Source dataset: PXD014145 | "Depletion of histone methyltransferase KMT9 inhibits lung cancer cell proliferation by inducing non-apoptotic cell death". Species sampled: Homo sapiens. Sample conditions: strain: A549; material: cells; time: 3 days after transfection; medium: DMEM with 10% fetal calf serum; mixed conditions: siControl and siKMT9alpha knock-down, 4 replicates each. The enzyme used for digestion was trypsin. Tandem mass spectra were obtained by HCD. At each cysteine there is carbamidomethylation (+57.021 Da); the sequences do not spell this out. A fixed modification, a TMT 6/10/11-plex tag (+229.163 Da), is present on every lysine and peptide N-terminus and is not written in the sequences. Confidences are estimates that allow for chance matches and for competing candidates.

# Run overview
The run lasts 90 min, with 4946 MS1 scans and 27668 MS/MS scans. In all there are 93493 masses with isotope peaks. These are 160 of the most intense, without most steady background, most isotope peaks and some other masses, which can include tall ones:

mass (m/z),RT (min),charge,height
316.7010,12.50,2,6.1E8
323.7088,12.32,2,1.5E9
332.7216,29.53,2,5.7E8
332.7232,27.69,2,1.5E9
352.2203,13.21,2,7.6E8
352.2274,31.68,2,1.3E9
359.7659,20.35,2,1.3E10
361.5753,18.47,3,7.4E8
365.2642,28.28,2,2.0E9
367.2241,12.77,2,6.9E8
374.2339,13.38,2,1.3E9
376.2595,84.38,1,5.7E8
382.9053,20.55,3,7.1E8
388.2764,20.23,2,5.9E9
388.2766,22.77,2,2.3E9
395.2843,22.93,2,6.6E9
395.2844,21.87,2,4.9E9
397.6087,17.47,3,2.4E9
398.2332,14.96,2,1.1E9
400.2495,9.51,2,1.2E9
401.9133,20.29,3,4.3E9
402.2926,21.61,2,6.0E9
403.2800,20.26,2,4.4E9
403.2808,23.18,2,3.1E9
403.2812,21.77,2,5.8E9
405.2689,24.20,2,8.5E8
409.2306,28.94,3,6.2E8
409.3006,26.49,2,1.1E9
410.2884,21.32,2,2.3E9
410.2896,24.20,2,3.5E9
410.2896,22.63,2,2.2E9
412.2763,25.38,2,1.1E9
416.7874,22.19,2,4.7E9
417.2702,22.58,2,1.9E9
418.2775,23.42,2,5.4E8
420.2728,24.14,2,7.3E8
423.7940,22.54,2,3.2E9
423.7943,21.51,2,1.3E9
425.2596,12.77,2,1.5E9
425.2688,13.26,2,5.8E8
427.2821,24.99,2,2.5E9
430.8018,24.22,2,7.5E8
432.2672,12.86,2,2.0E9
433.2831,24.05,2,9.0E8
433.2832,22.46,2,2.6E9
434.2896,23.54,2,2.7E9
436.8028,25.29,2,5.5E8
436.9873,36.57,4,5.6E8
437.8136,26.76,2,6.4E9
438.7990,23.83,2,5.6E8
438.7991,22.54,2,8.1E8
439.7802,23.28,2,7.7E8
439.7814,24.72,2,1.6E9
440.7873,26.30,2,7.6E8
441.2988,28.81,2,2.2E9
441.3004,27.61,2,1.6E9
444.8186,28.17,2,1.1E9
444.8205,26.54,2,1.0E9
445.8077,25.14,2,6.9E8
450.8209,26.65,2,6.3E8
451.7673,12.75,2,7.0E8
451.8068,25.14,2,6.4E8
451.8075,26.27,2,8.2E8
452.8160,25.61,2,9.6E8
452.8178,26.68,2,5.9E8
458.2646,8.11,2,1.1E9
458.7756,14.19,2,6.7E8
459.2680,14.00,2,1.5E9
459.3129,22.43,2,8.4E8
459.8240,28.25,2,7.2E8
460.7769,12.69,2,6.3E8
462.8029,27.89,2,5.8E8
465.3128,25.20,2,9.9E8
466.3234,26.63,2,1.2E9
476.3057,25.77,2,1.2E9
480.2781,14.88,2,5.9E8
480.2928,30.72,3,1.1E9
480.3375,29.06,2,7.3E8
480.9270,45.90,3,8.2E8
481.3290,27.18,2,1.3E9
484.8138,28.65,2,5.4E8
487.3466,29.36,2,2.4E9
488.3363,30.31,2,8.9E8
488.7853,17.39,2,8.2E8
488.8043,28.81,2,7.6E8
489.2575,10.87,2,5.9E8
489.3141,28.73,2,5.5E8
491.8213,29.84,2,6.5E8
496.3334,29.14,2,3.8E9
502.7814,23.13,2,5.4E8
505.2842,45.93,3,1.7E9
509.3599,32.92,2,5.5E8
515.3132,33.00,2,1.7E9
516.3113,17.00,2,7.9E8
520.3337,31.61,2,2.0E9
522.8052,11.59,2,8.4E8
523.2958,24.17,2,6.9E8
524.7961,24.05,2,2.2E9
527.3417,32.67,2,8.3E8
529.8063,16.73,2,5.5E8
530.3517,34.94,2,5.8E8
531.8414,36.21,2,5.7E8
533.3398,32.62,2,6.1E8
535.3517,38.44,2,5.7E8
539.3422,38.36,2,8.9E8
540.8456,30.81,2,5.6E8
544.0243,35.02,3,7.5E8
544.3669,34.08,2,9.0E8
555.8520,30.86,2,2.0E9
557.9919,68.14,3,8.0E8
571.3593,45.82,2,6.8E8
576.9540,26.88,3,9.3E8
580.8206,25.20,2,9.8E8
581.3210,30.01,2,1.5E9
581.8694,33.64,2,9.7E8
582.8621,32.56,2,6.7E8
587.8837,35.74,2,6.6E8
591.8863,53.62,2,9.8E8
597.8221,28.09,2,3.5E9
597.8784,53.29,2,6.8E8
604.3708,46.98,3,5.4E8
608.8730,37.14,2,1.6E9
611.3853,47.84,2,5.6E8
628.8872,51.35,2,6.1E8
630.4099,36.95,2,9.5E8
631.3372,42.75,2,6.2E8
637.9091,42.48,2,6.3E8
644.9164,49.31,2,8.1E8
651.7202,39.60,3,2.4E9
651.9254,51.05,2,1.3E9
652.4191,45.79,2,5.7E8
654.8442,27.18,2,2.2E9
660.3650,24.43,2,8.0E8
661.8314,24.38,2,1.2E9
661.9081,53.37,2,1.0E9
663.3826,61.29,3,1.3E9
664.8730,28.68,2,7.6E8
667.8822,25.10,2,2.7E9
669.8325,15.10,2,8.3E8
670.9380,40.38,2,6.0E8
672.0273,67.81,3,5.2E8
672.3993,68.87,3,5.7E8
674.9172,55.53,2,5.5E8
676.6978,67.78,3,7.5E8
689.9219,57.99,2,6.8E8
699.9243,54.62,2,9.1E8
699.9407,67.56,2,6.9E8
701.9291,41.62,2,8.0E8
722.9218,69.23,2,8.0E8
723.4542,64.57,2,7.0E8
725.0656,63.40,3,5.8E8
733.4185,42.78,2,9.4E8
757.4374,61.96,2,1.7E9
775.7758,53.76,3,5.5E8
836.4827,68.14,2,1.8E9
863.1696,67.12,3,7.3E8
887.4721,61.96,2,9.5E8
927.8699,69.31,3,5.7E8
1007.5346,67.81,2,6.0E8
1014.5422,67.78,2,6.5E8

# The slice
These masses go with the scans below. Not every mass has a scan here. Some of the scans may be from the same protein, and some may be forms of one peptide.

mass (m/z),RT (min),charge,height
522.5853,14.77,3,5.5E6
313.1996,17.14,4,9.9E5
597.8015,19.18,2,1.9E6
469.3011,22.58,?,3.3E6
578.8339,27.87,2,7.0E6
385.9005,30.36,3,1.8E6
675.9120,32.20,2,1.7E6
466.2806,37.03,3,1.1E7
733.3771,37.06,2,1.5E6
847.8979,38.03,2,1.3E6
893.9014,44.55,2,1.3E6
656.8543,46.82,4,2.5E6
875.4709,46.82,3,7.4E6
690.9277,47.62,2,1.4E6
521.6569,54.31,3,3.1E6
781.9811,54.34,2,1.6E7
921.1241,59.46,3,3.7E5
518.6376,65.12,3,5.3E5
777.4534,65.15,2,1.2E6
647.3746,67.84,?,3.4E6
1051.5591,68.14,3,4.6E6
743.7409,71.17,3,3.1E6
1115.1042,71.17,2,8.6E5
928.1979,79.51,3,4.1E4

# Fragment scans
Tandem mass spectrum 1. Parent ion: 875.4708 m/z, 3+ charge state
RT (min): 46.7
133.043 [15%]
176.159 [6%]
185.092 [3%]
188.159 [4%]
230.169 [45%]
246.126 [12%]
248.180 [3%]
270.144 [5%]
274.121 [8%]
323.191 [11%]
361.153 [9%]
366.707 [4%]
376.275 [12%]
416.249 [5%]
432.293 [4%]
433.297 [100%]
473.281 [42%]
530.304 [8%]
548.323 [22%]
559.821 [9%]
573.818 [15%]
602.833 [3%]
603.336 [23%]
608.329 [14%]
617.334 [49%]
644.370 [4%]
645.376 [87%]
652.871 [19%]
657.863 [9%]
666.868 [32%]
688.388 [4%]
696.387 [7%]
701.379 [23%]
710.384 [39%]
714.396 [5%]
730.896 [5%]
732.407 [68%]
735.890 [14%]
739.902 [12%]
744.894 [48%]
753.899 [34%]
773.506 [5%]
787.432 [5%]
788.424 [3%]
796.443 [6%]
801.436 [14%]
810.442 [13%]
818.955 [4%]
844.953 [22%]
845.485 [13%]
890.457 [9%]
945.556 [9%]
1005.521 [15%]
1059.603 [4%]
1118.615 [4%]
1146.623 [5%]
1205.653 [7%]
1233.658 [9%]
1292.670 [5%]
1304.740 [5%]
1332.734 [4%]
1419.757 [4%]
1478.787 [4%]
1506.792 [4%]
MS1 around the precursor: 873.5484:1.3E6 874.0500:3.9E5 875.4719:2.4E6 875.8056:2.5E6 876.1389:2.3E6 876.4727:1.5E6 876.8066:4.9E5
Sequence: WKGDNSSVSSLCISPDGK
Probability correct: 99%
Source protein: WD repeat-containing protein 43 (WDR43, Q15061)
Annotation: 133.043 -> imm(C(cam)) | 185.092 -> internal SP | 230.169 -> intact tag | 246.126 -> internal LC-28 | 274.121 -> internal LC | 323.191 -> y4^2 | 361.153 -> internal SLC | 366.707 -> y5^2 | 376.275 -> y1 | 416.249 -> b1 | 433.297 -> y2 | 473.281 -> b4^2 | 530.304 -> b5^2 | 548.323 -> y3 | 573.818 -> b6^2 | 608.329 -> b7-18^2 | 617.334 -> b7^2 | 645.376 -> y4 | 657.863 -> b8-18^2 | 666.868 -> b8^2 | 701.379 -> b9-18^2 | 710.384 -> b9^2 | 714.396 -> y5-18 | 732.407 -> y5 | 744.894 -> b10-18^2 | 753.899 -> b10^2 | 773.506 -> b2 | 801.436 -> b11-18^2 | 810.442 -> b11^2 | 845.485 -> y6 | 890.457 -> b12^2 | 945.556 -> b4 | 1005.521 -> y7 | 1059.603 -> b5 | 1118.615 -> y8 | 1146.623 -> b6 | 1233.658 -> b7 | 1292.670 -> y10 | 1304.740 -> a8 | 1332.734 -> b8 | 1419.757 -> b9 | 1506.792 -> b10

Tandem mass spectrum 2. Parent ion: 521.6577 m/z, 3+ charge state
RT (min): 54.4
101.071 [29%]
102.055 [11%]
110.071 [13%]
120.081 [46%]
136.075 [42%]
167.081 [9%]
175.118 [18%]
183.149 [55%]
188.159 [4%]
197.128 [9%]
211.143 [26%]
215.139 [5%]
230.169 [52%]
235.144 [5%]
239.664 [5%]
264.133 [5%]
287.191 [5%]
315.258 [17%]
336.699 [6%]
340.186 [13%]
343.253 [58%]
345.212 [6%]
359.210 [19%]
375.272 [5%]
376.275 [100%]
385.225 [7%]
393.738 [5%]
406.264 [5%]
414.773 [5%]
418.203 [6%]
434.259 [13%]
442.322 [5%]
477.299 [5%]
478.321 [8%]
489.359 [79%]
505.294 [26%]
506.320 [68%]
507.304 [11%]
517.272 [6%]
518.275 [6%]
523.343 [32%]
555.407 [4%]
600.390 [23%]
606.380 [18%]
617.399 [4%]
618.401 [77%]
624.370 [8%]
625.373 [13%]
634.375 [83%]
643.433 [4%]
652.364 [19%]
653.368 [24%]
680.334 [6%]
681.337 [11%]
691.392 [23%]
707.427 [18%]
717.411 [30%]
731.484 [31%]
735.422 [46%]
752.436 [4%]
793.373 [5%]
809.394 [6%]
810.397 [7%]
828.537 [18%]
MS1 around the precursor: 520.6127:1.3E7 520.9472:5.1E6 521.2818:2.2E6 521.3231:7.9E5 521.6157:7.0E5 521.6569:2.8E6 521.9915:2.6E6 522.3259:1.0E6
Sequence: LYQTPLELK
Probability correct: 99%
Source protein: Nuclear pore complex protein Nup98-Nup96 (NUP98, P52948)
Annotation: 101.071 -> imm(Q) | 102.055 -> imm(E) | 136.075 -> imm(Y) | 183.149 -> internal PL-28 | 211.143 -> internal PL | 230.169 -> intact tag | 315.258 -> a1 | 340.186 -> internal PLE | 343.253 -> b1 | 376.275 -> y1 | 414.773 -> y5^2 | 478.321 -> a2 | 489.359 -> y2 | 506.320 -> b2 | 600.390 -> y3-18 | 606.380 -> a3 | 618.401 -> y3 | 634.375 -> b3 | 707.427 -> a4 | 717.411 -> b4-18 | 731.484 -> y4 | 735.422 -> b4 | 828.537 -> y5
Likely interfering peptide: GFAFVQYVNER/3 at m/z 520.28, with 175.118 -> y1 | 418.203 -> y3 | 434.259 -> b2 | 505.294 -> b3 | 517.272 -> y4 | 652.364 -> b4 | 680.334 -> y5

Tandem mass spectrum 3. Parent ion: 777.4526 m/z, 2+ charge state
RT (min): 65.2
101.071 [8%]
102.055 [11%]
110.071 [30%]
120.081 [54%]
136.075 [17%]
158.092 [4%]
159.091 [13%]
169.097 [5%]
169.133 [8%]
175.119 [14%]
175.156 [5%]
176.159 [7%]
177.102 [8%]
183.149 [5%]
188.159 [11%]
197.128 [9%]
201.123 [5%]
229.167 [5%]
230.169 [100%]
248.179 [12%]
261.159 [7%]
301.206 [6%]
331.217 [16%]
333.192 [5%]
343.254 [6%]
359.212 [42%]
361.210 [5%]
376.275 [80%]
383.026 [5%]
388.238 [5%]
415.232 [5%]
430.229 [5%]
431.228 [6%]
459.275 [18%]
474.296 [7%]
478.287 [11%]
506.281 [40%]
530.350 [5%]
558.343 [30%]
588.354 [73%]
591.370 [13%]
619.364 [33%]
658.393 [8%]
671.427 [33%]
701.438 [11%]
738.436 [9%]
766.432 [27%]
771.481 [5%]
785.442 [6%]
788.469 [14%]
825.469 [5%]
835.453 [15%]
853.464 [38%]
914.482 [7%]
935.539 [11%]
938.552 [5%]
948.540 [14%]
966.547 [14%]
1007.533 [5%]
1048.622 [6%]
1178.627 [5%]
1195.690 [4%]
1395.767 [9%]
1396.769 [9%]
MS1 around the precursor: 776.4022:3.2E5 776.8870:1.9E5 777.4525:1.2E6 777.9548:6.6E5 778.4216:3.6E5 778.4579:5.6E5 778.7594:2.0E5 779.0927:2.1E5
Sequence: EFLFSLPDK
Probability correct: 99%
Source protein: ATPase family AAA domain-containing protein 2 (ATAD2, Q6PL18)
Annotation: 102.055 -> imm(E) | 120.081 -> imm(F) | 201.123 -> internal SL | 230.169 -> intact tag | 261.159 -> internal FL | 331.217 -> a1 | 359.212 -> b1 | 376.275 -> y1 | 478.287 -> a2 | 506.281 -> b2 | 588.354 -> y3 | 591.370 -> a3 | 619.364 -> b3 | 701.438 -> y4 | 738.436 -> a4 | 766.432 -> b4 | 788.469 -> y5 | 825.469 -> a5 | 835.453 -> b5-18 | 853.464 -> b5 | 935.539 -> y6 | 938.552 -> a6 | 948.540 -> b6-18 | 966.547 -> b6 | 1048.622 -> y7 | 1178.627 -> b8 | 1195.690 -> y8

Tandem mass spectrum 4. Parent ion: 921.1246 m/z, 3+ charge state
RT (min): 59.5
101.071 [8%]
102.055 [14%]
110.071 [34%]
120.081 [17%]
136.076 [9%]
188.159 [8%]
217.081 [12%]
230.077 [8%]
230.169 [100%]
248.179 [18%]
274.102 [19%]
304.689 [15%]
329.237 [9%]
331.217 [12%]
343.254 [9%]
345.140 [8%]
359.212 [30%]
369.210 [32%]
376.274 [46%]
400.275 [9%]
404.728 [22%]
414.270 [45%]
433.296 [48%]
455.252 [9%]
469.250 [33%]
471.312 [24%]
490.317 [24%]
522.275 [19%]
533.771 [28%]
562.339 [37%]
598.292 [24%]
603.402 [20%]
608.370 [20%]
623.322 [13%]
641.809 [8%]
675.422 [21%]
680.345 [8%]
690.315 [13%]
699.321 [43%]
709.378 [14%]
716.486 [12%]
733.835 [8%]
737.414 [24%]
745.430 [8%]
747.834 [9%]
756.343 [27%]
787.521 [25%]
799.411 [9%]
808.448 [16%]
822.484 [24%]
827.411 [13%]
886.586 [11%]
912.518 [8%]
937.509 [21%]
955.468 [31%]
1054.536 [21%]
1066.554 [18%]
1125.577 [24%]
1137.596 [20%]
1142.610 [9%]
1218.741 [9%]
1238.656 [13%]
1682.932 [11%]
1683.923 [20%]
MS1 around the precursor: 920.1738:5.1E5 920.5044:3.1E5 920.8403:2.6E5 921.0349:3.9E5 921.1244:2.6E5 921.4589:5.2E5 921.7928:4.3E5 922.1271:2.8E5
Sequence: VAAHEAEEESDNIAEDFLEGK
Probability correct: 99%
Source protein: Vacuolar protein sorting-associated protein 37A (VPS37A, Q8NEZ2)
Annotation: 102.055 -> imm(E) | 110.071 -> imm(H) | 120.081 -> imm(F) | 217.081 -> internal ES | 230.077 -> internal DN | 230.169 -> intact tag | 304.689 -> b4^2 | 329.237 -> b1 | 369.210 -> b5^2 | 376.274 -> y1 | 400.275 -> b2 | 404.728 -> b6^2 | 433.296 -> y2 | 469.250 -> b7^2 | 471.312 -> b3 | 533.771 -> b8^2 | 562.339 -> y3 | 598.292 -> b9^2 | 608.370 -> b4 | 641.809 -> b10^2 | 675.422 -> y4 | 690.315 -> b11-18^2 | 699.321 -> b11^2 | 737.414 -> b5 | 747.834 -> b12-17^2 | 756.343 -> b12^2 | 808.448 -> b6 | 822.484 -> y5 | 1137.596 -> y8

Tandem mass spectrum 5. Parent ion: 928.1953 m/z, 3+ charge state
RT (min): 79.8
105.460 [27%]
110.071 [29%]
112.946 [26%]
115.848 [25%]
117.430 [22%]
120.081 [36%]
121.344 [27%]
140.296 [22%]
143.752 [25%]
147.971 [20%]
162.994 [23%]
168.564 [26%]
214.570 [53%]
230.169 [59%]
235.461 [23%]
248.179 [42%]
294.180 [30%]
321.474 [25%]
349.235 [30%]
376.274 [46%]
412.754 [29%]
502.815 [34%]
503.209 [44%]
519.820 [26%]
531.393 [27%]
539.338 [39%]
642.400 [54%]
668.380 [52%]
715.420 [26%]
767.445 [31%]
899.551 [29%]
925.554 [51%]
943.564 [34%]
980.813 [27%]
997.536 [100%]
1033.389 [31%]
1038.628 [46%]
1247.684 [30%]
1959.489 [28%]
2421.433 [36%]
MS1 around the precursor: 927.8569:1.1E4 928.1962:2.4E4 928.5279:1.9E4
Sequence: no confident match

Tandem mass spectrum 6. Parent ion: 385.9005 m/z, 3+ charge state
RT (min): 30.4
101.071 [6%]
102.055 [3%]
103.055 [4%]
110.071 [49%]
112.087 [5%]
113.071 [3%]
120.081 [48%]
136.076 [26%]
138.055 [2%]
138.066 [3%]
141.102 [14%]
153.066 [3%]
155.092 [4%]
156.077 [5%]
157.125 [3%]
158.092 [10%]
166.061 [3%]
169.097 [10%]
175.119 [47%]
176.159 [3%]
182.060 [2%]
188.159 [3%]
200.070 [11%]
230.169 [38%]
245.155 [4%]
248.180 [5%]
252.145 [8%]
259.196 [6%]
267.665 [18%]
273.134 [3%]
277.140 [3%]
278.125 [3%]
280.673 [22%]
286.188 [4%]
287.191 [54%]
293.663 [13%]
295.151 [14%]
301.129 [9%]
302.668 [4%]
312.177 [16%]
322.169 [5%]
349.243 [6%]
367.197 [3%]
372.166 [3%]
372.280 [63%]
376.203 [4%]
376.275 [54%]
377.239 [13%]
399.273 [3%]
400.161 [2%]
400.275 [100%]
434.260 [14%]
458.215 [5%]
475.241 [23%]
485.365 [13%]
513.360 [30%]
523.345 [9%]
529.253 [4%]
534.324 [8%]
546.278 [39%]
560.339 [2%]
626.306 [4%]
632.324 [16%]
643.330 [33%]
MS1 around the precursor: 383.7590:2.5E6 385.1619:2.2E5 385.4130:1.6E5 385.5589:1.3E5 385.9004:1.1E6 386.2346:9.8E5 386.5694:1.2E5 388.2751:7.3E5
Sequence: GLIPAYHR
Probability correct: 99%
Source protein: Nicotinamide/nicotinic acid mononucleotide adenylyltransferase 1 (NMNAT1, Q9HAN9)
Annotation: 110.071 -> imm(H) | 112.087 -> imm(R-17) | 136.076 -> imm(Y) | 141.102 -> internal PA-28 | 158.092 -> y1-17 | 169.097 -> internal PA | 175.119 -> y1 | 230.169 -> intact tag | 259.196 -> a1 | 273.134 -> internal YH-28 | 287.191 -> b1 | 295.151 -> y2-17 | 301.129 -> internal YH | 312.177 -> y2 | 322.169 -> y5^2 | 372.166 -> internal AYH | 372.280 -> a2 | 400.275 -> b2 | 458.215 -> y3-17 | 475.241 -> y3 | 485.365 -> a3 | 513.360 -> b3 | 529.253 -> y4-17 | 546.278 -> y4 | 626.306 -> y5-17 | 643.330 -> y5

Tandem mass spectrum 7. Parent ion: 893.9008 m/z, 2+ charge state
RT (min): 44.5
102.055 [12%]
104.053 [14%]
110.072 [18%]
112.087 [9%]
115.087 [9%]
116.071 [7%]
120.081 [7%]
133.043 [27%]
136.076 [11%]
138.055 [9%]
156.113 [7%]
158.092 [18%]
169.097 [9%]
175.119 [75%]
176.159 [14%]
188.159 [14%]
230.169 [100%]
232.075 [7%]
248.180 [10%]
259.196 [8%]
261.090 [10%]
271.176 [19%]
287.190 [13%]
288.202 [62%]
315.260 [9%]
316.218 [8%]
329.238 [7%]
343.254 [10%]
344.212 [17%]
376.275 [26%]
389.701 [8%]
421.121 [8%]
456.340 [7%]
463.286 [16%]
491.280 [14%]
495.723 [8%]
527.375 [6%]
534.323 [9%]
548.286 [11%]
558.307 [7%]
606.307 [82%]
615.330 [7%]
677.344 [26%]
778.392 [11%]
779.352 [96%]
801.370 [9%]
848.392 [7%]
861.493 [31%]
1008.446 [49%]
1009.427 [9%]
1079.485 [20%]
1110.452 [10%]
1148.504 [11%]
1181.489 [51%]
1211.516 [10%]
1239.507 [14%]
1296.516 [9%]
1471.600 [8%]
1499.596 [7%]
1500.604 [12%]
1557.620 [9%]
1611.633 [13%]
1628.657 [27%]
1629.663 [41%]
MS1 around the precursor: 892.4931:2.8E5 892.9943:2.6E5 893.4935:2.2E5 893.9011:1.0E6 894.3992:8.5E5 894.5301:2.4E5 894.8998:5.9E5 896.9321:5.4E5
Sequence: GGFDATDDACMELR
Probability correct: 99%
Source protein: Bromodomain adjacent to zinc finger domain protein 1A (BAZ1A, Q9NRL2)
Annotation: 102.055 -> imm(E) | 104.053 -> imm(M) | 112.087 -> imm(R-17) | 120.081 -> imm(F) | 133.043 -> imm(C(cam)) | 158.092 -> y1-17 | 175.119 -> y1 | 230.169 -> intact tag | 232.075 -> internal AC | 259.196 -> a1 | 261.090 -> internal ME | 271.176 -> y2-17 | 287.190 -> b1 | 288.202 -> y2 | 316.218 -> a2 | 344.212 -> b2 | 421.121 -> internal CME | 463.286 -> a3 | 491.280 -> b3 | 548.286 -> y4 | 606.307 -> b4 | 677.344 -> b5 | 778.392 -> b6 | 779.352 -> y6 | 1008.446 -> b8 | 1079.485 -> b9 | 1110.452 -> y9 | 1181.489 -> y10 | 1211.516 -> a10 | 1239.507 -> b10 | 1296.516 -> y11 | 1471.600 -> a12 | 1499.596 -> b12 | 1500.604 -> y13

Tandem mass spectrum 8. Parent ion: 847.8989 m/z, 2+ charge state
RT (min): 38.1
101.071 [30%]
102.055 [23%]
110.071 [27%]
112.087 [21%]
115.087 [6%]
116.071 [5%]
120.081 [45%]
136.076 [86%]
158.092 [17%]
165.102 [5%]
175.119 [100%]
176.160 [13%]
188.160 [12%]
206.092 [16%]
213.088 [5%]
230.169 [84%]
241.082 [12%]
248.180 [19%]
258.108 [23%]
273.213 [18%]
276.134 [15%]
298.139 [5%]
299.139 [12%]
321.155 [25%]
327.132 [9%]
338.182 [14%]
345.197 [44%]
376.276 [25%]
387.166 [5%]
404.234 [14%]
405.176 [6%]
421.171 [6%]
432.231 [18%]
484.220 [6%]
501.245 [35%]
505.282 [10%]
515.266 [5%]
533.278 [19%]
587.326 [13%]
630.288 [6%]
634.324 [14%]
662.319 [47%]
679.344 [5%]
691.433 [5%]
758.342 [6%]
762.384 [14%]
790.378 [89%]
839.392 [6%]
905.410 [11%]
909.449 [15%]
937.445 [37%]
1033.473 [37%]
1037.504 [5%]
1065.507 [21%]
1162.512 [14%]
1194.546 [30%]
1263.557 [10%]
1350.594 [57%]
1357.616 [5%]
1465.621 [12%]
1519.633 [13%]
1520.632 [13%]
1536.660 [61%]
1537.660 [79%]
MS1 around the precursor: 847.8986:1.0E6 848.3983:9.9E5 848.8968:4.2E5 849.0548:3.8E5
Sequence: DSTEQFQEYYR
Probability correct: 99%
Source protein: WD repeat-containing protein 47 (WDR47, O94967)
Annotation: 101.071 -> imm(Q) | 102.055 -> imm(E) | 112.087 -> imm(R-17) | 120.081 -> imm(F) | 136.076 -> imm(Y) | 158.092 -> y1-17 | 175.119 -> y1 | 230.169 -> intact tag | 258.108 -> internal EQ | 276.134 -> internal QF | 299.139 -> internal YY-28 | 321.155 -> y2-17 | 327.132 -> internal YY | 338.182 -> y2 | 345.197 -> b1 | 387.166 -> internal EQF-18 | 404.234 -> a2 | 405.176 -> internal EQF | 421.171 -> internal QEY | 432.231 -> b2 | 484.220 -> y3-17 | 501.245 -> y3 | 505.282 -> a3 | 515.266 -> b3-18 | 533.278 -> b3 | 630.288 -> y4 | 634.324 -> a4 | 662.319 -> b4 | 758.342 -> y5 | 762.384 -> a5 | 790.378 -> b5 | 905.410 -> y6 | 909.449 -> a6 | 937.445 -> b6 | 1033.473 -> y7 | 1037.504 -> a7 | 1065.507 -> b7 | 1162.512 -> y8 | 1194.546 -> b8 | 1263.557 -> y9 | 1350.594 -> y10 | 1357.616 -> b9

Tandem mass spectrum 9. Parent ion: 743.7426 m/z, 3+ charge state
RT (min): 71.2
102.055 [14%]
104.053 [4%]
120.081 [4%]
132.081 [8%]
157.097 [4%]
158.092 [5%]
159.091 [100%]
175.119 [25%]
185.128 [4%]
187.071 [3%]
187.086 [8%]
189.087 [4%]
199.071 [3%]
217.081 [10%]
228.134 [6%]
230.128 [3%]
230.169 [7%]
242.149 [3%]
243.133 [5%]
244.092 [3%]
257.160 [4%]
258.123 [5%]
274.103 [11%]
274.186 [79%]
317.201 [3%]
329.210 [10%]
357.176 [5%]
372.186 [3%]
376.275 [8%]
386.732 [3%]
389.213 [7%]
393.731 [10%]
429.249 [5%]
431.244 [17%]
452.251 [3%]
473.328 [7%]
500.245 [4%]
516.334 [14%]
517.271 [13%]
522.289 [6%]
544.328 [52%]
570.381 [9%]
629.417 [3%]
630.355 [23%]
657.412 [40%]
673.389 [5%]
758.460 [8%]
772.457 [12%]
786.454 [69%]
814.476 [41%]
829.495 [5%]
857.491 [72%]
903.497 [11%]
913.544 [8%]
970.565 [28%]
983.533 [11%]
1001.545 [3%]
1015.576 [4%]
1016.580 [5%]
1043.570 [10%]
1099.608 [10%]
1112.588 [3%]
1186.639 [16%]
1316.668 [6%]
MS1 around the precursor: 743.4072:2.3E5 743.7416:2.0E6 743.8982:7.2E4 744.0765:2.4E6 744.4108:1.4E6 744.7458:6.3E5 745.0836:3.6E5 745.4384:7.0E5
Sequence: SNILEAWSEGVALLQDVR
Probability correct: 99%
Source protein: Spindlin interactor and repressor of chromatin-binding protein (SPINDOC, Q9BUA3)
Annotation: 102.055 -> imm(E) | 157.097 -> internal GV | 158.092 -> y1-17 | 159.091 -> imm(W) | 175.119 -> y1 | 185.128 -> internal AL | 187.071 -> internal EG | 189.087 -> internal SE-28 | 199.071 -> internal SE-18 | 217.081 -> internal SE | 228.134 -> internal NI | 230.128 -> internal AW-28 | 230.169 -> intact tag | 242.149 -> internal LQ | 243.133 -> internal LE | 244.092 -> internal QD | 257.160 -> y2-17 | 258.123 -> internal AW | 274.103 -> internal SEG | 274.186 -> y2 | 317.201 -> b1 | 357.176 -> internal LQD | 372.186 -> y3-17 | 389.213 -> y3 | 431.244 -> b2 | 500.245 -> y4-17 | 516.334 -> a3 | 517.271 -> y4 | 544.328 -> b3 | 629.417 -> a4 | 630.355 -> y5 | 657.412 -> b4 | 758.460 -> a5 | 786.454 -> b5 | 814.476 -> y7 | 829.495 -> a6 | 857.491 -> b6 | 913.544 -> y8 | 970.565 -> y9 | 1015.576 -> a7 | 1016.580 -> a7 M+1 | 1043.570 -> b7 | 1099.608 -> y10 | 1112.588 -> b8-18 | 1186.639 -> y11 | 1316.668 -> b10

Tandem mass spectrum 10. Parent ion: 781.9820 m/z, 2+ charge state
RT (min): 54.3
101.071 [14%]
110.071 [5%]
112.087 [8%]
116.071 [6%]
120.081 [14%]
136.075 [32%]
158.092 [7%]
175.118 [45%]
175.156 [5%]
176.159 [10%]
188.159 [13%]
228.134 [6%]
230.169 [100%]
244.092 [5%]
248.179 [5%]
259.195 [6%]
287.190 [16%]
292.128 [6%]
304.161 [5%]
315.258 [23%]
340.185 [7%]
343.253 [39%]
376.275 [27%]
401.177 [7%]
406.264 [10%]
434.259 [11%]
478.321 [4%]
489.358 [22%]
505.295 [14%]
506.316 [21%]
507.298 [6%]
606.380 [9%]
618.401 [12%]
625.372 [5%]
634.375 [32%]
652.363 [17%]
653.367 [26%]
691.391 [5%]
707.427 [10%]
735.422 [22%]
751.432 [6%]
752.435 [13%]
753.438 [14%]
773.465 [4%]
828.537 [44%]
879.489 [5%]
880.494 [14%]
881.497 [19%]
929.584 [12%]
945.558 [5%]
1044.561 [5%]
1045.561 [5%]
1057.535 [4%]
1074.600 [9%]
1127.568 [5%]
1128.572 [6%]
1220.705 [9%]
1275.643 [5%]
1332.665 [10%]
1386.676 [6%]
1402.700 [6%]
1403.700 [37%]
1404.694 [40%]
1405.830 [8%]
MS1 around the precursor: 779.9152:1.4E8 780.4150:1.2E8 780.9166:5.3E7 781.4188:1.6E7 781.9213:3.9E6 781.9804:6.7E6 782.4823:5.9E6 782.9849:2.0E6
Same neutral mass as scan 2, at another charge and at about the same time. Shared peaks include that scan's b1, b2, b3, b4, y1, y2, y3 and y5.
Sequence: LYQTPLELK
Probability correct: 99%
Source protein: Nuclear pore complex protein Nup98-Nup96 (NUP98, P52948)
Annotation: 101.071 -> imm(Q) | 136.075 -> imm(Y) | 230.169 -> intact tag | 315.258 -> a1 | 340.185 -> internal PLE | 343.253 -> b1 | 376.275 -> y1 | 478.321 -> a2 | 489.358 -> y2 | 506.316 -> b2 | 606.380 -> a3 | 618.401 -> y3 | 634.375 -> b3 | 707.427 -> a4 | 735.422 -> b4 | 773.465 -> precursor-17^2 | 828.537 -> y5 | 929.584 -> y6 | 945.558 -> b6 | 1074.600 -> b7 | 1220.705 -> y8

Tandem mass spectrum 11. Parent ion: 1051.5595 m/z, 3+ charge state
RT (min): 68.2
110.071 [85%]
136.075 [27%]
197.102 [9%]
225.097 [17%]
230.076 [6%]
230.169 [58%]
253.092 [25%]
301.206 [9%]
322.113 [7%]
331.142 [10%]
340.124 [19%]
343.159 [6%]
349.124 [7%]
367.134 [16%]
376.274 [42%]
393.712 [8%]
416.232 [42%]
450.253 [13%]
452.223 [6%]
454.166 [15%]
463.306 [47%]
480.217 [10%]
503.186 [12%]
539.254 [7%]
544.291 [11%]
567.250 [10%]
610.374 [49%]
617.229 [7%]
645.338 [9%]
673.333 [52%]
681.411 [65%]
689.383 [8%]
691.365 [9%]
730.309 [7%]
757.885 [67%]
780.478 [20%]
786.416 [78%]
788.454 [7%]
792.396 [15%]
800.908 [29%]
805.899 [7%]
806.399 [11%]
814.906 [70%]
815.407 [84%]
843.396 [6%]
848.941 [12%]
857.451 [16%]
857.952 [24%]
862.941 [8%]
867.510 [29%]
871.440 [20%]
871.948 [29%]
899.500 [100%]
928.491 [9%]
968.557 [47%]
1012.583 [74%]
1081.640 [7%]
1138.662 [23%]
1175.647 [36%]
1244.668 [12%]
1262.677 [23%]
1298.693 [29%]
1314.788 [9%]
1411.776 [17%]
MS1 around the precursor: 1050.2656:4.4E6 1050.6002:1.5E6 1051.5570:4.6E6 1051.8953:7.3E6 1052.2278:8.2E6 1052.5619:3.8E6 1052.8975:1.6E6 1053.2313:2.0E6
Sequence: ADQELLLYSHDNIICGITSVAFSK
Probability correct: 99%
Source protein: Guanine nucleotide-binding protein subunit beta-4 (GNB4, Q9HAV0)
Annotation: 110.071 -> imm(H) | 136.075 -> imm(Y) | 197.102 -> internal SH-28 | 225.097 -> internal SH | 230.076 -> internal DN | 230.169 -> intact tag | 253.092 -> internal HD | 301.206 -> b1 | 322.113 -> internal SHD-18 | 331.142 -> internal ICG | 340.124 -> internal SHD | 343.159 -> internal DNI | 367.134 -> internal HDN | 376.274 -> y1 | 416.232 -> b2 | 454.166 -> internal SHDN | 463.306 -> y2 | 480.217 -> internal HDNI | 503.186 -> internal YSHD | 544.291 -> b3 | 610.374 -> y3 | 645.338 -> a4 | 673.333 -> b4 | 681.411 -> y4 | 691.365 -> b10-18^2 | 757.885 -> b11^2 | 780.478 -> y5 | 786.416 -> b5 | 805.899 -> b12-18^2 | 806.399 -> b12-17^2 | 814.906 -> b12^2 | 815.407 -> b12^2 M+1 | 862.941 -> b13-17^2 | 867.510 -> y6 | 871.440 -> b13^2 | 871.948 -> b13^2 M+1 | 899.500 -> b6 | 968.557 -> y7 | 1012.583 -> b7 | 1081.640 -> y8 | 1138.662 -> y9 | 1175.647 -> b8 | 1244.668 -> b9-18 | 1262.677 -> b9 | 1298.693 -> y10 | 1411.776 -> y11

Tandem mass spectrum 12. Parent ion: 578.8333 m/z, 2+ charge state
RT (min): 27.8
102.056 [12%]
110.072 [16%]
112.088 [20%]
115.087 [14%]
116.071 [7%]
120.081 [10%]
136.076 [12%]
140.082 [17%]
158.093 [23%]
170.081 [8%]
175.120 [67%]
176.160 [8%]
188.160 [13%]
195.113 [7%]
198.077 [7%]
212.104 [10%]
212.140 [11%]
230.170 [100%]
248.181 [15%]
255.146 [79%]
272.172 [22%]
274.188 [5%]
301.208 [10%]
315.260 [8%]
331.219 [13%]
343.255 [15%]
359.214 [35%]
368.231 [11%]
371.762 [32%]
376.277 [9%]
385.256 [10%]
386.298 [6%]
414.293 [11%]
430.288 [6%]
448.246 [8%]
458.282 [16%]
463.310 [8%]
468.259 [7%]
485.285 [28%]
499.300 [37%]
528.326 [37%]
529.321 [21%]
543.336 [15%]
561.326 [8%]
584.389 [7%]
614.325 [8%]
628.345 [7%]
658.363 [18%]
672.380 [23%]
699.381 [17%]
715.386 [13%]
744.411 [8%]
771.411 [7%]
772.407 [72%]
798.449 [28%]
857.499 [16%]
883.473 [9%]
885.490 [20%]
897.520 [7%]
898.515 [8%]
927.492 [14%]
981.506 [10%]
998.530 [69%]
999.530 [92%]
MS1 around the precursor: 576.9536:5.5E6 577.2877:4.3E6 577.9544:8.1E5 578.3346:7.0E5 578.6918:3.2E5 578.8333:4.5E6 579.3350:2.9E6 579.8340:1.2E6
Sequence: EVAEGGLPR
Probability correct: 90%
Source protein: Spindlin interactor and repressor of chromatin-binding protein (SPINDOC, Q9BUA3)
Annotation: 102.056 -> imm(E) | 112.088 -> imm(R-17) | 158.093 -> y1-17 | 175.120 -> y1 | 230.170 -> intact tag | 255.146 -> y2-17 | 272.172 -> y2 | 331.219 -> a1 | 359.214 -> b1 | 368.231 -> y3-17 | 385.256 -> y3 | 430.288 -> a2 | 458.282 -> b2 | 499.300 -> y5 | 529.321 -> b3 | 628.345 -> y6 | 658.363 -> b4 | 699.381 -> y7 | 715.386 -> b5 | 744.411 -> a6 | 772.407 -> b6 | 798.449 -> y8 | 857.499 -> a7 | 885.490 -> b7

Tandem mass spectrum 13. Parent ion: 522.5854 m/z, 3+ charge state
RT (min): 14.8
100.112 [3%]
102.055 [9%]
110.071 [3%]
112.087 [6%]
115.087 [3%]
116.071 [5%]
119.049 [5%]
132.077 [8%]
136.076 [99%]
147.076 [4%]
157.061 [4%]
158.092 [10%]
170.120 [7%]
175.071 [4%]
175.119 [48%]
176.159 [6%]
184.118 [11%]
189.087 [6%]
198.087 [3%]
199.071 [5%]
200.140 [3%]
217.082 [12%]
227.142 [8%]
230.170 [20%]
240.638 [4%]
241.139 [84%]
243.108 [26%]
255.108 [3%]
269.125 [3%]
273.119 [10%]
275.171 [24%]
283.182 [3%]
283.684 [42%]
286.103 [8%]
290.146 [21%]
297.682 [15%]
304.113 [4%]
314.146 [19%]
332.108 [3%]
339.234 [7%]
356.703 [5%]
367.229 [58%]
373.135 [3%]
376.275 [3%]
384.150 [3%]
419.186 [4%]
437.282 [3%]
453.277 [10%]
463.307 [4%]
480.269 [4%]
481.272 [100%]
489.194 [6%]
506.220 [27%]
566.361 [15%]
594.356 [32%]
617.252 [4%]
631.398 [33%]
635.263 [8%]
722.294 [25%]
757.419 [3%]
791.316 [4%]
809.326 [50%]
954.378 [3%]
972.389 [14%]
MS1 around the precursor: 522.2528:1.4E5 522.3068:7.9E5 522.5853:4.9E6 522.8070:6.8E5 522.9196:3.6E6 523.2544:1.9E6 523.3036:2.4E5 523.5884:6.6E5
Sequence: HNLYSSESEDR
Probability correct: 99%
Source protein: Nicotinamide/nicotinic acid mononucleotide adenylyltransferase 1 (NMNAT1, Q9HAN9)
Annotation: 102.055 -> imm(E) | 110.071 -> imm(H) | 112.087 -> imm(R-17) | 136.076 -> imm(Y) | 147.076 -> internal SS-28 | 157.061 -> internal SS-18 | 158.092 -> y1-17 | 175.071 -> internal SS | 175.119 -> y1 | 184.118 -> b1^2 | 189.087 -> internal SE-28 | 199.071 -> internal SE-18 | 217.082 -> internal SE | 230.170 -> intact tag | 241.139 -> b2^2 | 273.119 -> y2-17 | 286.103 -> internal SSE-18 | 290.146 -> y2 | 297.682 -> b3^2 | 304.113 -> internal SSE | 332.108 -> internal SED | 339.234 -> a1 | 367.229 -> b1 | 419.186 -> y3 | 453.277 -> a2 | 481.272 -> b2 | 489.194 -> y4-17 | 506.220 -> y4 | 566.361 -> a3 | 594.356 -> b3 | 617.252 -> y5-18 | 635.263 -> y5 | 722.294 -> y6 | 757.419 -> b4 | 791.316 -> y7-18 | 809.326 -> y7 | 954.378 -> y8-18 | 972.389 -> y8

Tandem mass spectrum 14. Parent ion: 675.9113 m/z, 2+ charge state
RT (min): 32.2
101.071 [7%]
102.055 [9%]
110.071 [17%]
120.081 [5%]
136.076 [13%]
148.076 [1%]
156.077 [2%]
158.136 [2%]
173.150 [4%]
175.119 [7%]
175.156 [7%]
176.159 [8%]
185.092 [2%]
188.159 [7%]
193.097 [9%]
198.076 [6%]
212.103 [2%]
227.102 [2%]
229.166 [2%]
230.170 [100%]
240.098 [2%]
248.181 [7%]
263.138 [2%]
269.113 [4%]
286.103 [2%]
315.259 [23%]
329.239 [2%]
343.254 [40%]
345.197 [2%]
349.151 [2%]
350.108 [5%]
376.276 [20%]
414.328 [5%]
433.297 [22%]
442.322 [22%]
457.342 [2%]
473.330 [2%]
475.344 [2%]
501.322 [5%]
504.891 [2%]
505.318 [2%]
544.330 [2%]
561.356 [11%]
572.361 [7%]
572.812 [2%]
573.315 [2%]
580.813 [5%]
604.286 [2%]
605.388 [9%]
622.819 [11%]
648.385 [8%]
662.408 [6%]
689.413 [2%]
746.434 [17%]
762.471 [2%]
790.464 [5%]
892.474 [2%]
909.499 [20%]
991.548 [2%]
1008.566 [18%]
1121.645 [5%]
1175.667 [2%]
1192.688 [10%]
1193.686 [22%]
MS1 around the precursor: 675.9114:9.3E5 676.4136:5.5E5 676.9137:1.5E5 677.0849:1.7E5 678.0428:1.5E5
Sequence: IVYGQQGK
Probability correct: 99%
Source protein: BRCA2-interacting transcriptional repressor EMSY (EMSY, Q7Z589)
Annotation: 101.071 -> imm(Q) | 136.076 -> imm(Y) | 230.170 -> intact tag | 263.138 -> internal VY | 315.259 -> a1 | 343.254 -> b1 | 349.151 -> internal YGQ | 376.276 -> y1 | 414.328 -> a2 | 433.297 -> y2 | 442.322 -> b2 | 544.330 -> y3-17 | 561.356 -> y3 | 605.388 -> b3 | 662.408 -> b4 | 689.413 -> y4 | 746.434 -> y5 | 762.471 -> a5 | 790.464 -> b5 | 892.474 -> y6-17 | 909.499 -> y6 | 991.548 -> y7-17 | 1008.566 -> y7

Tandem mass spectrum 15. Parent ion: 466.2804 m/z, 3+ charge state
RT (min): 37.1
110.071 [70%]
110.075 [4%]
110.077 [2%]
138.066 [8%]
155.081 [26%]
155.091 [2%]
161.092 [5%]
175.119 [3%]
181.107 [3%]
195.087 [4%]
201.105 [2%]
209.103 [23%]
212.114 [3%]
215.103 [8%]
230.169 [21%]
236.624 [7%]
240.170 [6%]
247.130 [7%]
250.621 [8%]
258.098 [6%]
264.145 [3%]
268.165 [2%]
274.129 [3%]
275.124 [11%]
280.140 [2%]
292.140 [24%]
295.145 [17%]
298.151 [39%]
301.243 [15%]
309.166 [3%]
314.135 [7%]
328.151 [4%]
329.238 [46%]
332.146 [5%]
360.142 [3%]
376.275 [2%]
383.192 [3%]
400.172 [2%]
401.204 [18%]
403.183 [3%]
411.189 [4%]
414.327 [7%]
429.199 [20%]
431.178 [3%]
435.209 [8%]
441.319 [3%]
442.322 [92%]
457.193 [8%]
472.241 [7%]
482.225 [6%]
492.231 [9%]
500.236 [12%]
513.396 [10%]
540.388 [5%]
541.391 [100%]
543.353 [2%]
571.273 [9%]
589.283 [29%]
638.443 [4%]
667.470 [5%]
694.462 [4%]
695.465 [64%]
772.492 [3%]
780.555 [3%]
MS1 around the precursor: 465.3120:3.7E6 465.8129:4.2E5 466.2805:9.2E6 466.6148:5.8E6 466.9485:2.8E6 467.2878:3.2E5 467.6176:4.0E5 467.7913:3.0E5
Sequence: VLVPGIPGHHAA
Probability correct: 99%
Source protein: WD repeat-containing protein 43 (WDR43, Q15061)
Annotation: 110.071 -> imm(H) | 155.081 -> internal PG | 161.092 -> y2 | 181.107 -> internal HA-28 | 195.087 -> internal GH | 209.103 -> internal HA | 230.169 -> intact tag | 247.130 -> internal HH-28 | 268.165 -> internal PGI | 275.124 -> internal HH | 280.140 -> y3-18 | 292.140 -> internal PGH | 295.145 -> y6^2 | 298.151 -> y3 | 301.243 -> a1 | 329.238 -> b1 | 332.146 -> internal GHH | 403.183 -> internal GHHA | 414.327 -> a2 | 429.199 -> internal PGHH | 435.209 -> y4 | 442.322 -> b2 | 492.231 -> y5 | 500.236 -> internal PGHHA | 513.396 -> a3 | 541.391 -> b3 | 589.283 -> y6 | 638.443 -> b4 | 667.470 -> a5 | 695.465 -> b5

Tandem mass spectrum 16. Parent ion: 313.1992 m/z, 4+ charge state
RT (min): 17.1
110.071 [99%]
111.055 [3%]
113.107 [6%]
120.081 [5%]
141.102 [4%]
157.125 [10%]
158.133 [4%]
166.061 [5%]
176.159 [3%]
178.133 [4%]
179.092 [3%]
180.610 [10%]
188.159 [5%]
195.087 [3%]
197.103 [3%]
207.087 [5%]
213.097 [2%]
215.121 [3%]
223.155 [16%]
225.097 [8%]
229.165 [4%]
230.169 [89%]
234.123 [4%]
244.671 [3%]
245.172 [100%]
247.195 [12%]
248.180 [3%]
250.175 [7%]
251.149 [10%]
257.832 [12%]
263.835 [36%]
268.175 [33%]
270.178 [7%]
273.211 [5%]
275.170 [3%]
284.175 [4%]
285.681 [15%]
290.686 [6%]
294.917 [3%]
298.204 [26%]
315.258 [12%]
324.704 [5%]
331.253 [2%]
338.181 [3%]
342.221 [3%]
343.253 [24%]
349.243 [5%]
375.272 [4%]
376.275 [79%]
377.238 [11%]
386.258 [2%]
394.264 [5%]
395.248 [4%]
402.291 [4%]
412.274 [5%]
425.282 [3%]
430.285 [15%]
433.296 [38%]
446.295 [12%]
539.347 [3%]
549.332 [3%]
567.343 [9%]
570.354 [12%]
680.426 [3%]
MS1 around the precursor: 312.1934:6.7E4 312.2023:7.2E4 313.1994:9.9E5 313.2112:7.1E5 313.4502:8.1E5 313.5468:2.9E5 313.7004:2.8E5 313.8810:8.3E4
Sequence: LSHLHGK
Probability correct: 99%
Source protein: WD repeat-containing protein 43 (WDR43, Q15061)
Annotation: 110.071 -> imm(H) | 230.169 -> intact tag | 275.170 -> b3-18^2 | 284.175 -> b3^2 | 285.681 -> y3^2 | 315.258 -> a1 | 338.181 -> internal SHL | 342.221 -> y4^2 | 343.253 -> b1 | 376.275 -> y1 | 402.291 -> a2 | 412.274 -> b2-18 | 430.285 -> b2 | 433.296 -> y2 | 539.347 -> a3 | 549.332 -> b3-18 | 567.343 -> b3 | 570.354 -> y3 | 680.426 -> b4

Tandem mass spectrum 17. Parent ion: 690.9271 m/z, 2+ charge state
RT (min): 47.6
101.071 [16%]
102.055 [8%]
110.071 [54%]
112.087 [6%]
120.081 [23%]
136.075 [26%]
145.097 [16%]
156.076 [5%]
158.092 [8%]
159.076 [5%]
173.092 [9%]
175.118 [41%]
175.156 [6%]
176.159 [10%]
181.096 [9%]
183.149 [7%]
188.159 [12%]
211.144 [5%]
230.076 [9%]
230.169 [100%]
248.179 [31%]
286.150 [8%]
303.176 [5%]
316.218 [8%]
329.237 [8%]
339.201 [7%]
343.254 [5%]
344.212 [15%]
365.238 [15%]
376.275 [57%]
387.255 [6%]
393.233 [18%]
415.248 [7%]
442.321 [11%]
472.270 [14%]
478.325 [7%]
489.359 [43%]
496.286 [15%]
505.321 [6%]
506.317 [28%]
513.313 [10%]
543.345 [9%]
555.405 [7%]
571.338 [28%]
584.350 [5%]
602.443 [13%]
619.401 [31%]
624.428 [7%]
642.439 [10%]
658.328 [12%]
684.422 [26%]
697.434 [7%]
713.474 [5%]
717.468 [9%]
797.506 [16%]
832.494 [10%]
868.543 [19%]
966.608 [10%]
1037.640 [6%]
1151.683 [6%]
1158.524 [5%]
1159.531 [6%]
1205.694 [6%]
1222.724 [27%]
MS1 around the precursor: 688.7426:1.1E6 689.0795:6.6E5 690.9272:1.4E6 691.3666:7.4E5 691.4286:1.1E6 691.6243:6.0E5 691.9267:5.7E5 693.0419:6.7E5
Sequence: NAGVILAPLQR
Probability correct: 99%
Source protein: Nicotinamide/nicotinic acid mononucleotide adenylyltransferase 1 (NMNAT1, Q9HAN9)
Annotation: 101.071 -> imm(Q) | 112.087 -> imm(R-17) | 158.092 -> y1-17 | 175.118 -> y1 | 230.169 -> intact tag | 286.150 -> y2-17 | 303.176 -> y2 | 316.218 -> a1 | 339.201 -> internal PLQ | 344.212 -> b1 | 387.255 -> a2 | 415.248 -> b2 | 472.270 -> b3 | 496.286 -> y4-17 | 513.313 -> y4 | 543.345 -> a4 | 571.338 -> b4 | 584.350 -> y5 | 684.422 -> b5 | 697.434 -> y6 | 797.506 -> b6 | 868.543 -> b7 | 966.608 -> y9 | 1037.640 -> y10

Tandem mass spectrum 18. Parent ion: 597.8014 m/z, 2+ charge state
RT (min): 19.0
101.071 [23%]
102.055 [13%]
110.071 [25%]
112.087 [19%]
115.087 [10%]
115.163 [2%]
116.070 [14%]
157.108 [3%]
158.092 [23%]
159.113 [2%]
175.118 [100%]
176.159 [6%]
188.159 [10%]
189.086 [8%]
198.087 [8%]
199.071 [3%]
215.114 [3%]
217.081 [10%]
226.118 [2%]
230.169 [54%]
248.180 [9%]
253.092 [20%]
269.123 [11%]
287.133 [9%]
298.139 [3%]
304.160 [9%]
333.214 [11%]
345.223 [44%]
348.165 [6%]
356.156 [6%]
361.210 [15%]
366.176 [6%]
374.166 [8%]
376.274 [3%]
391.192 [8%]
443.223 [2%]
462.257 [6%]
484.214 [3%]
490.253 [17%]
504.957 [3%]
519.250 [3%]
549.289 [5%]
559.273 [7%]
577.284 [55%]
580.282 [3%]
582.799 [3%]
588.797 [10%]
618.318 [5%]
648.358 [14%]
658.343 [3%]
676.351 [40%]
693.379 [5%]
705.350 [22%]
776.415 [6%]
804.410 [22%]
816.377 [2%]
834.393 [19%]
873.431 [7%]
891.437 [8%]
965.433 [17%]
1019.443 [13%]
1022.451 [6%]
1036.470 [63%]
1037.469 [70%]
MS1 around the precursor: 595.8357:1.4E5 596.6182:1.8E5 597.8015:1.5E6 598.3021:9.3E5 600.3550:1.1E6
Sequence: MESVQSER
Probability correct: 99%
Source protein: Nuclear receptor subfamily 2 group C member 2 (NR2C2, P49116)
Annotation: 101.071 -> imm(Q) | 102.055 -> imm(E) | 112.087 -> imm(R-17) | 157.108 -> y1-18 | 158.092 -> y1-17 | 175.118 -> y1 | 189.086 -> internal ES-28 | 199.071 -> internal ES-18 | 217.081 -> internal ES | 230.169 -> intact tag | 287.133 -> y2-17 | 304.160 -> y2 | 333.214 -> a1 | 361.210 -> b1 | 374.166 -> y3-17 | 391.192 -> y3 | 462.257 -> a2 | 490.253 -> b2 | 519.250 -> y4 | 549.289 -> a3 | 559.273 -> b3-18 | 577.284 -> b3 | 588.797 -> precursor-18^2 | 618.318 -> y5 | 648.358 -> a4 | 658.343 -> b4-18 | 676.351 -> b4 | 705.350 -> y6 | 776.415 -> a5 | 804.410 -> b5 | 816.377 -> y7-18 | 834.393 -> y7 | 873.431 -> b6-18 | 891.437 -> b6

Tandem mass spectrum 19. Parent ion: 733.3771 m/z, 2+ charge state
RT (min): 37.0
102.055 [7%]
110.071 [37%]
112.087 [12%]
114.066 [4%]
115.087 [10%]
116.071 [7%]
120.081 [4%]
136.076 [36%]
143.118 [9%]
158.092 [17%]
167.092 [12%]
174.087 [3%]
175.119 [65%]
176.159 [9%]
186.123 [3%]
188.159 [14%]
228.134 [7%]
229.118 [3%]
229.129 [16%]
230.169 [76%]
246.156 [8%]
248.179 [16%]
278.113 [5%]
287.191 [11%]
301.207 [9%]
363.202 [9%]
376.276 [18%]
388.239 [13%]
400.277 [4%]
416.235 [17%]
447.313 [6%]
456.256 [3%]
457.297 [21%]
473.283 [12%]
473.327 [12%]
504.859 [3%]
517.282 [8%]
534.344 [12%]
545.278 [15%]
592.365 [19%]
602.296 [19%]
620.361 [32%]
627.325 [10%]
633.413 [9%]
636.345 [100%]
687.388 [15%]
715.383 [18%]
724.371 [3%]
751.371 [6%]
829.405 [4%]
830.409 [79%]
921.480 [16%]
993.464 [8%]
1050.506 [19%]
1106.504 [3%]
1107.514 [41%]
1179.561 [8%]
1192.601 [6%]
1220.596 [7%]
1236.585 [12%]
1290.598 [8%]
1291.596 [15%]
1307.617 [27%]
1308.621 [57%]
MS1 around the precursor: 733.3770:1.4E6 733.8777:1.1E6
Sequence: GEEGLDYGGLAR
Probability correct: 50%
Not ruled out: GEEGLDYGGIAR (prob. 50%)
Source protein: NEDD4-like E3 ubiquitin-protein ligase WWP1 (WWP1, Q9H0M0) (or a close relative)
Annotation (first sequence): 102.055 -> imm(E) | 112.087 -> imm(R-17) | 136.076 -> imm(Y) | 158.092 -> y1-17 | 175.119 -> y1 | 228.134 -> internal GGL | 229.118 -> internal LD | 229.129 -> y2-17 | 230.169 -> intact tag | 246.156 -> y2 | 278.113 -> internal YGG | 287.191 -> b1 | 388.239 -> a2 | 416.235 -> b2 | 456.256 -> y5-17 | 473.283 -> y5 | 517.282 -> a3 | 545.278 -> b3 | 602.296 -> b4 | 636.345 -> y6 | 687.388 -> a5 | 715.383 -> b5 | 724.371 -> precursor-18^2 | 751.371 -> y7 | 830.409 -> b6 | 921.480 -> y9 | 993.464 -> b7 | 1107.514 -> b9 | 1179.561 -> y11 | 1192.601 -> a10 | 1220.596 -> b10

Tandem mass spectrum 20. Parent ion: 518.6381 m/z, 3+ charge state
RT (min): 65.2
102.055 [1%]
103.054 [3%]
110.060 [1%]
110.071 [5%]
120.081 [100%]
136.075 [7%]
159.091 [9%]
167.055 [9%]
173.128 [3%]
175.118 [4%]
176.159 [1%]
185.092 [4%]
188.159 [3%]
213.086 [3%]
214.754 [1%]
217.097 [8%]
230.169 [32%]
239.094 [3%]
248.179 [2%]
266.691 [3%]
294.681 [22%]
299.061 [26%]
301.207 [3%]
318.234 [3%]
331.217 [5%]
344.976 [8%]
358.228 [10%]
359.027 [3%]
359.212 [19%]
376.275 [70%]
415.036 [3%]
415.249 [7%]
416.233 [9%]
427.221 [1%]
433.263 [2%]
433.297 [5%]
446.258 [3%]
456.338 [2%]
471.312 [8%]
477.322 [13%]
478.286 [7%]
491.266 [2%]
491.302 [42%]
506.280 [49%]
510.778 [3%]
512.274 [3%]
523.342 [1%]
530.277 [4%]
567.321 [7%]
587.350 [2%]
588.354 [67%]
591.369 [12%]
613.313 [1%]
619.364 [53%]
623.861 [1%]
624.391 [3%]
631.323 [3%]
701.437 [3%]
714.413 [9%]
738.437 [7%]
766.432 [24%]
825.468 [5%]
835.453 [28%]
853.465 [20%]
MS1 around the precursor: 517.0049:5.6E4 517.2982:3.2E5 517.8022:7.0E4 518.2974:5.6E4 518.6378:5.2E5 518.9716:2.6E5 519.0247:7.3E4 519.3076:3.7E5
Same neutral mass as scan 3, in a different charge state and at about the same time. The peaks in common include that scan's b1, b2, b3, b4, b5, y1, y3 and y4.
Sequence: EFLFSLPDK
Probability correct: 99%
Source protein: ATPase family AAA domain-containing protein 2 (ATAD2, Q6PL18)
Annotation: 102.055 -> imm(E) | 120.081 -> imm(F) | 185.092 -> internal PD-28 | 213.086 -> internal PD | 230.169 -> intact tag | 294.681 -> y3^2 | 331.217 -> a1 | 359.212 -> b1 | 376.275 -> y1 | 478.286 -> a2 | 491.302 -> y2 | 506.280 -> b2 | 588.354 -> y3 | 591.369 -> a3 | 619.364 -> b3 | 701.437 -> y4 | 738.437 -> a4 | 766.432 -> b4 | 825.468 -> a5 | 835.453 -> b5-18 | 853.465 -> b5

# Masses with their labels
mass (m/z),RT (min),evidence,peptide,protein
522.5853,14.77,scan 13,HNLYSSESEDR,NMNAT1
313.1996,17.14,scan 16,LSHLHGK,WDR43
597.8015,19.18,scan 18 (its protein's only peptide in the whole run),MESVQSER,NR2C2 (rests on one peptide)
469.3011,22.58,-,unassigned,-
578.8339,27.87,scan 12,EVAEGGLPR,SPINDOC
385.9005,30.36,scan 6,GLIPAYHR,NMNAT1
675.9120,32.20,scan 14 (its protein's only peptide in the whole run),IVYGQQGK,EMSY (rests on one peptide)
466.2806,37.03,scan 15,VLVPGIPGHHAA,WDR43
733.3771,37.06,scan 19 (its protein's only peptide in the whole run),GEEGLDYGGLAR (I or L uncertain),WWP1 (or a close relative) (rests on one peptide)
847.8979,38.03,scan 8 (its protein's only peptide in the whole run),DSTEQFQEYYR,WDR47 (rests on one peptide)
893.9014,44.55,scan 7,GGFDATDDACMELR,BAZ1A
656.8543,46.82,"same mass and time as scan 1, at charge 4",WKGDNSSVSSLCISPDGK,WDR43
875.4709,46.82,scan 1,WKGDNSSVSSLCISPDGK,WDR43
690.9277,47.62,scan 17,NAGVILAPLQR,NMNAT1
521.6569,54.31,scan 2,LYQTPLELK,NUP98
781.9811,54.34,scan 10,LYQTPLELK,NUP98
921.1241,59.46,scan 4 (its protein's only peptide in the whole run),VAAHEAEEESDNIAEDFLEGK,VPS37A (rests on one peptide)
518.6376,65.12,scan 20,EFLFSLPDK,ATAD2
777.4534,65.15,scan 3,EFLFSLPDK,ATAD2
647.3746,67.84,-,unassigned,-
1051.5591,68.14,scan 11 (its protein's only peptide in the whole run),ADQELLLYSHDNIICGITSVAFSK,GNB4 (rests on one peptide)
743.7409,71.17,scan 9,SNILEAWSEGVALLQDVR,SPINDOC
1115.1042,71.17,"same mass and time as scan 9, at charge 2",SNILEAWSEGVALLQDVR,SPINDOC
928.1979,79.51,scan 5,unassigned,-

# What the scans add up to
- Scans 1, 15 and 16: 3 peptides of WD repeat-containing protein 43 (WDR43, Q15061). These scans cover residues 164-181, 403-414 and 565-571 of its 677 residues.
- Scans 6, 13 and 17: 3 peptides of Nicotinamide/nicotinic acid mononucleotide adenylyltransferase 1 (NMNAT1, Q9HAN9). These scans cover residues 59-66 and 251-272 of its 279 residues.
- Scans 9 and 12: 2 peptides of Spindlin interactor and repressor of chromatin-binding protein (SPINDOC, Q9BUA3). These scans cover residues 126-143 and 297-305 of its 381 residues.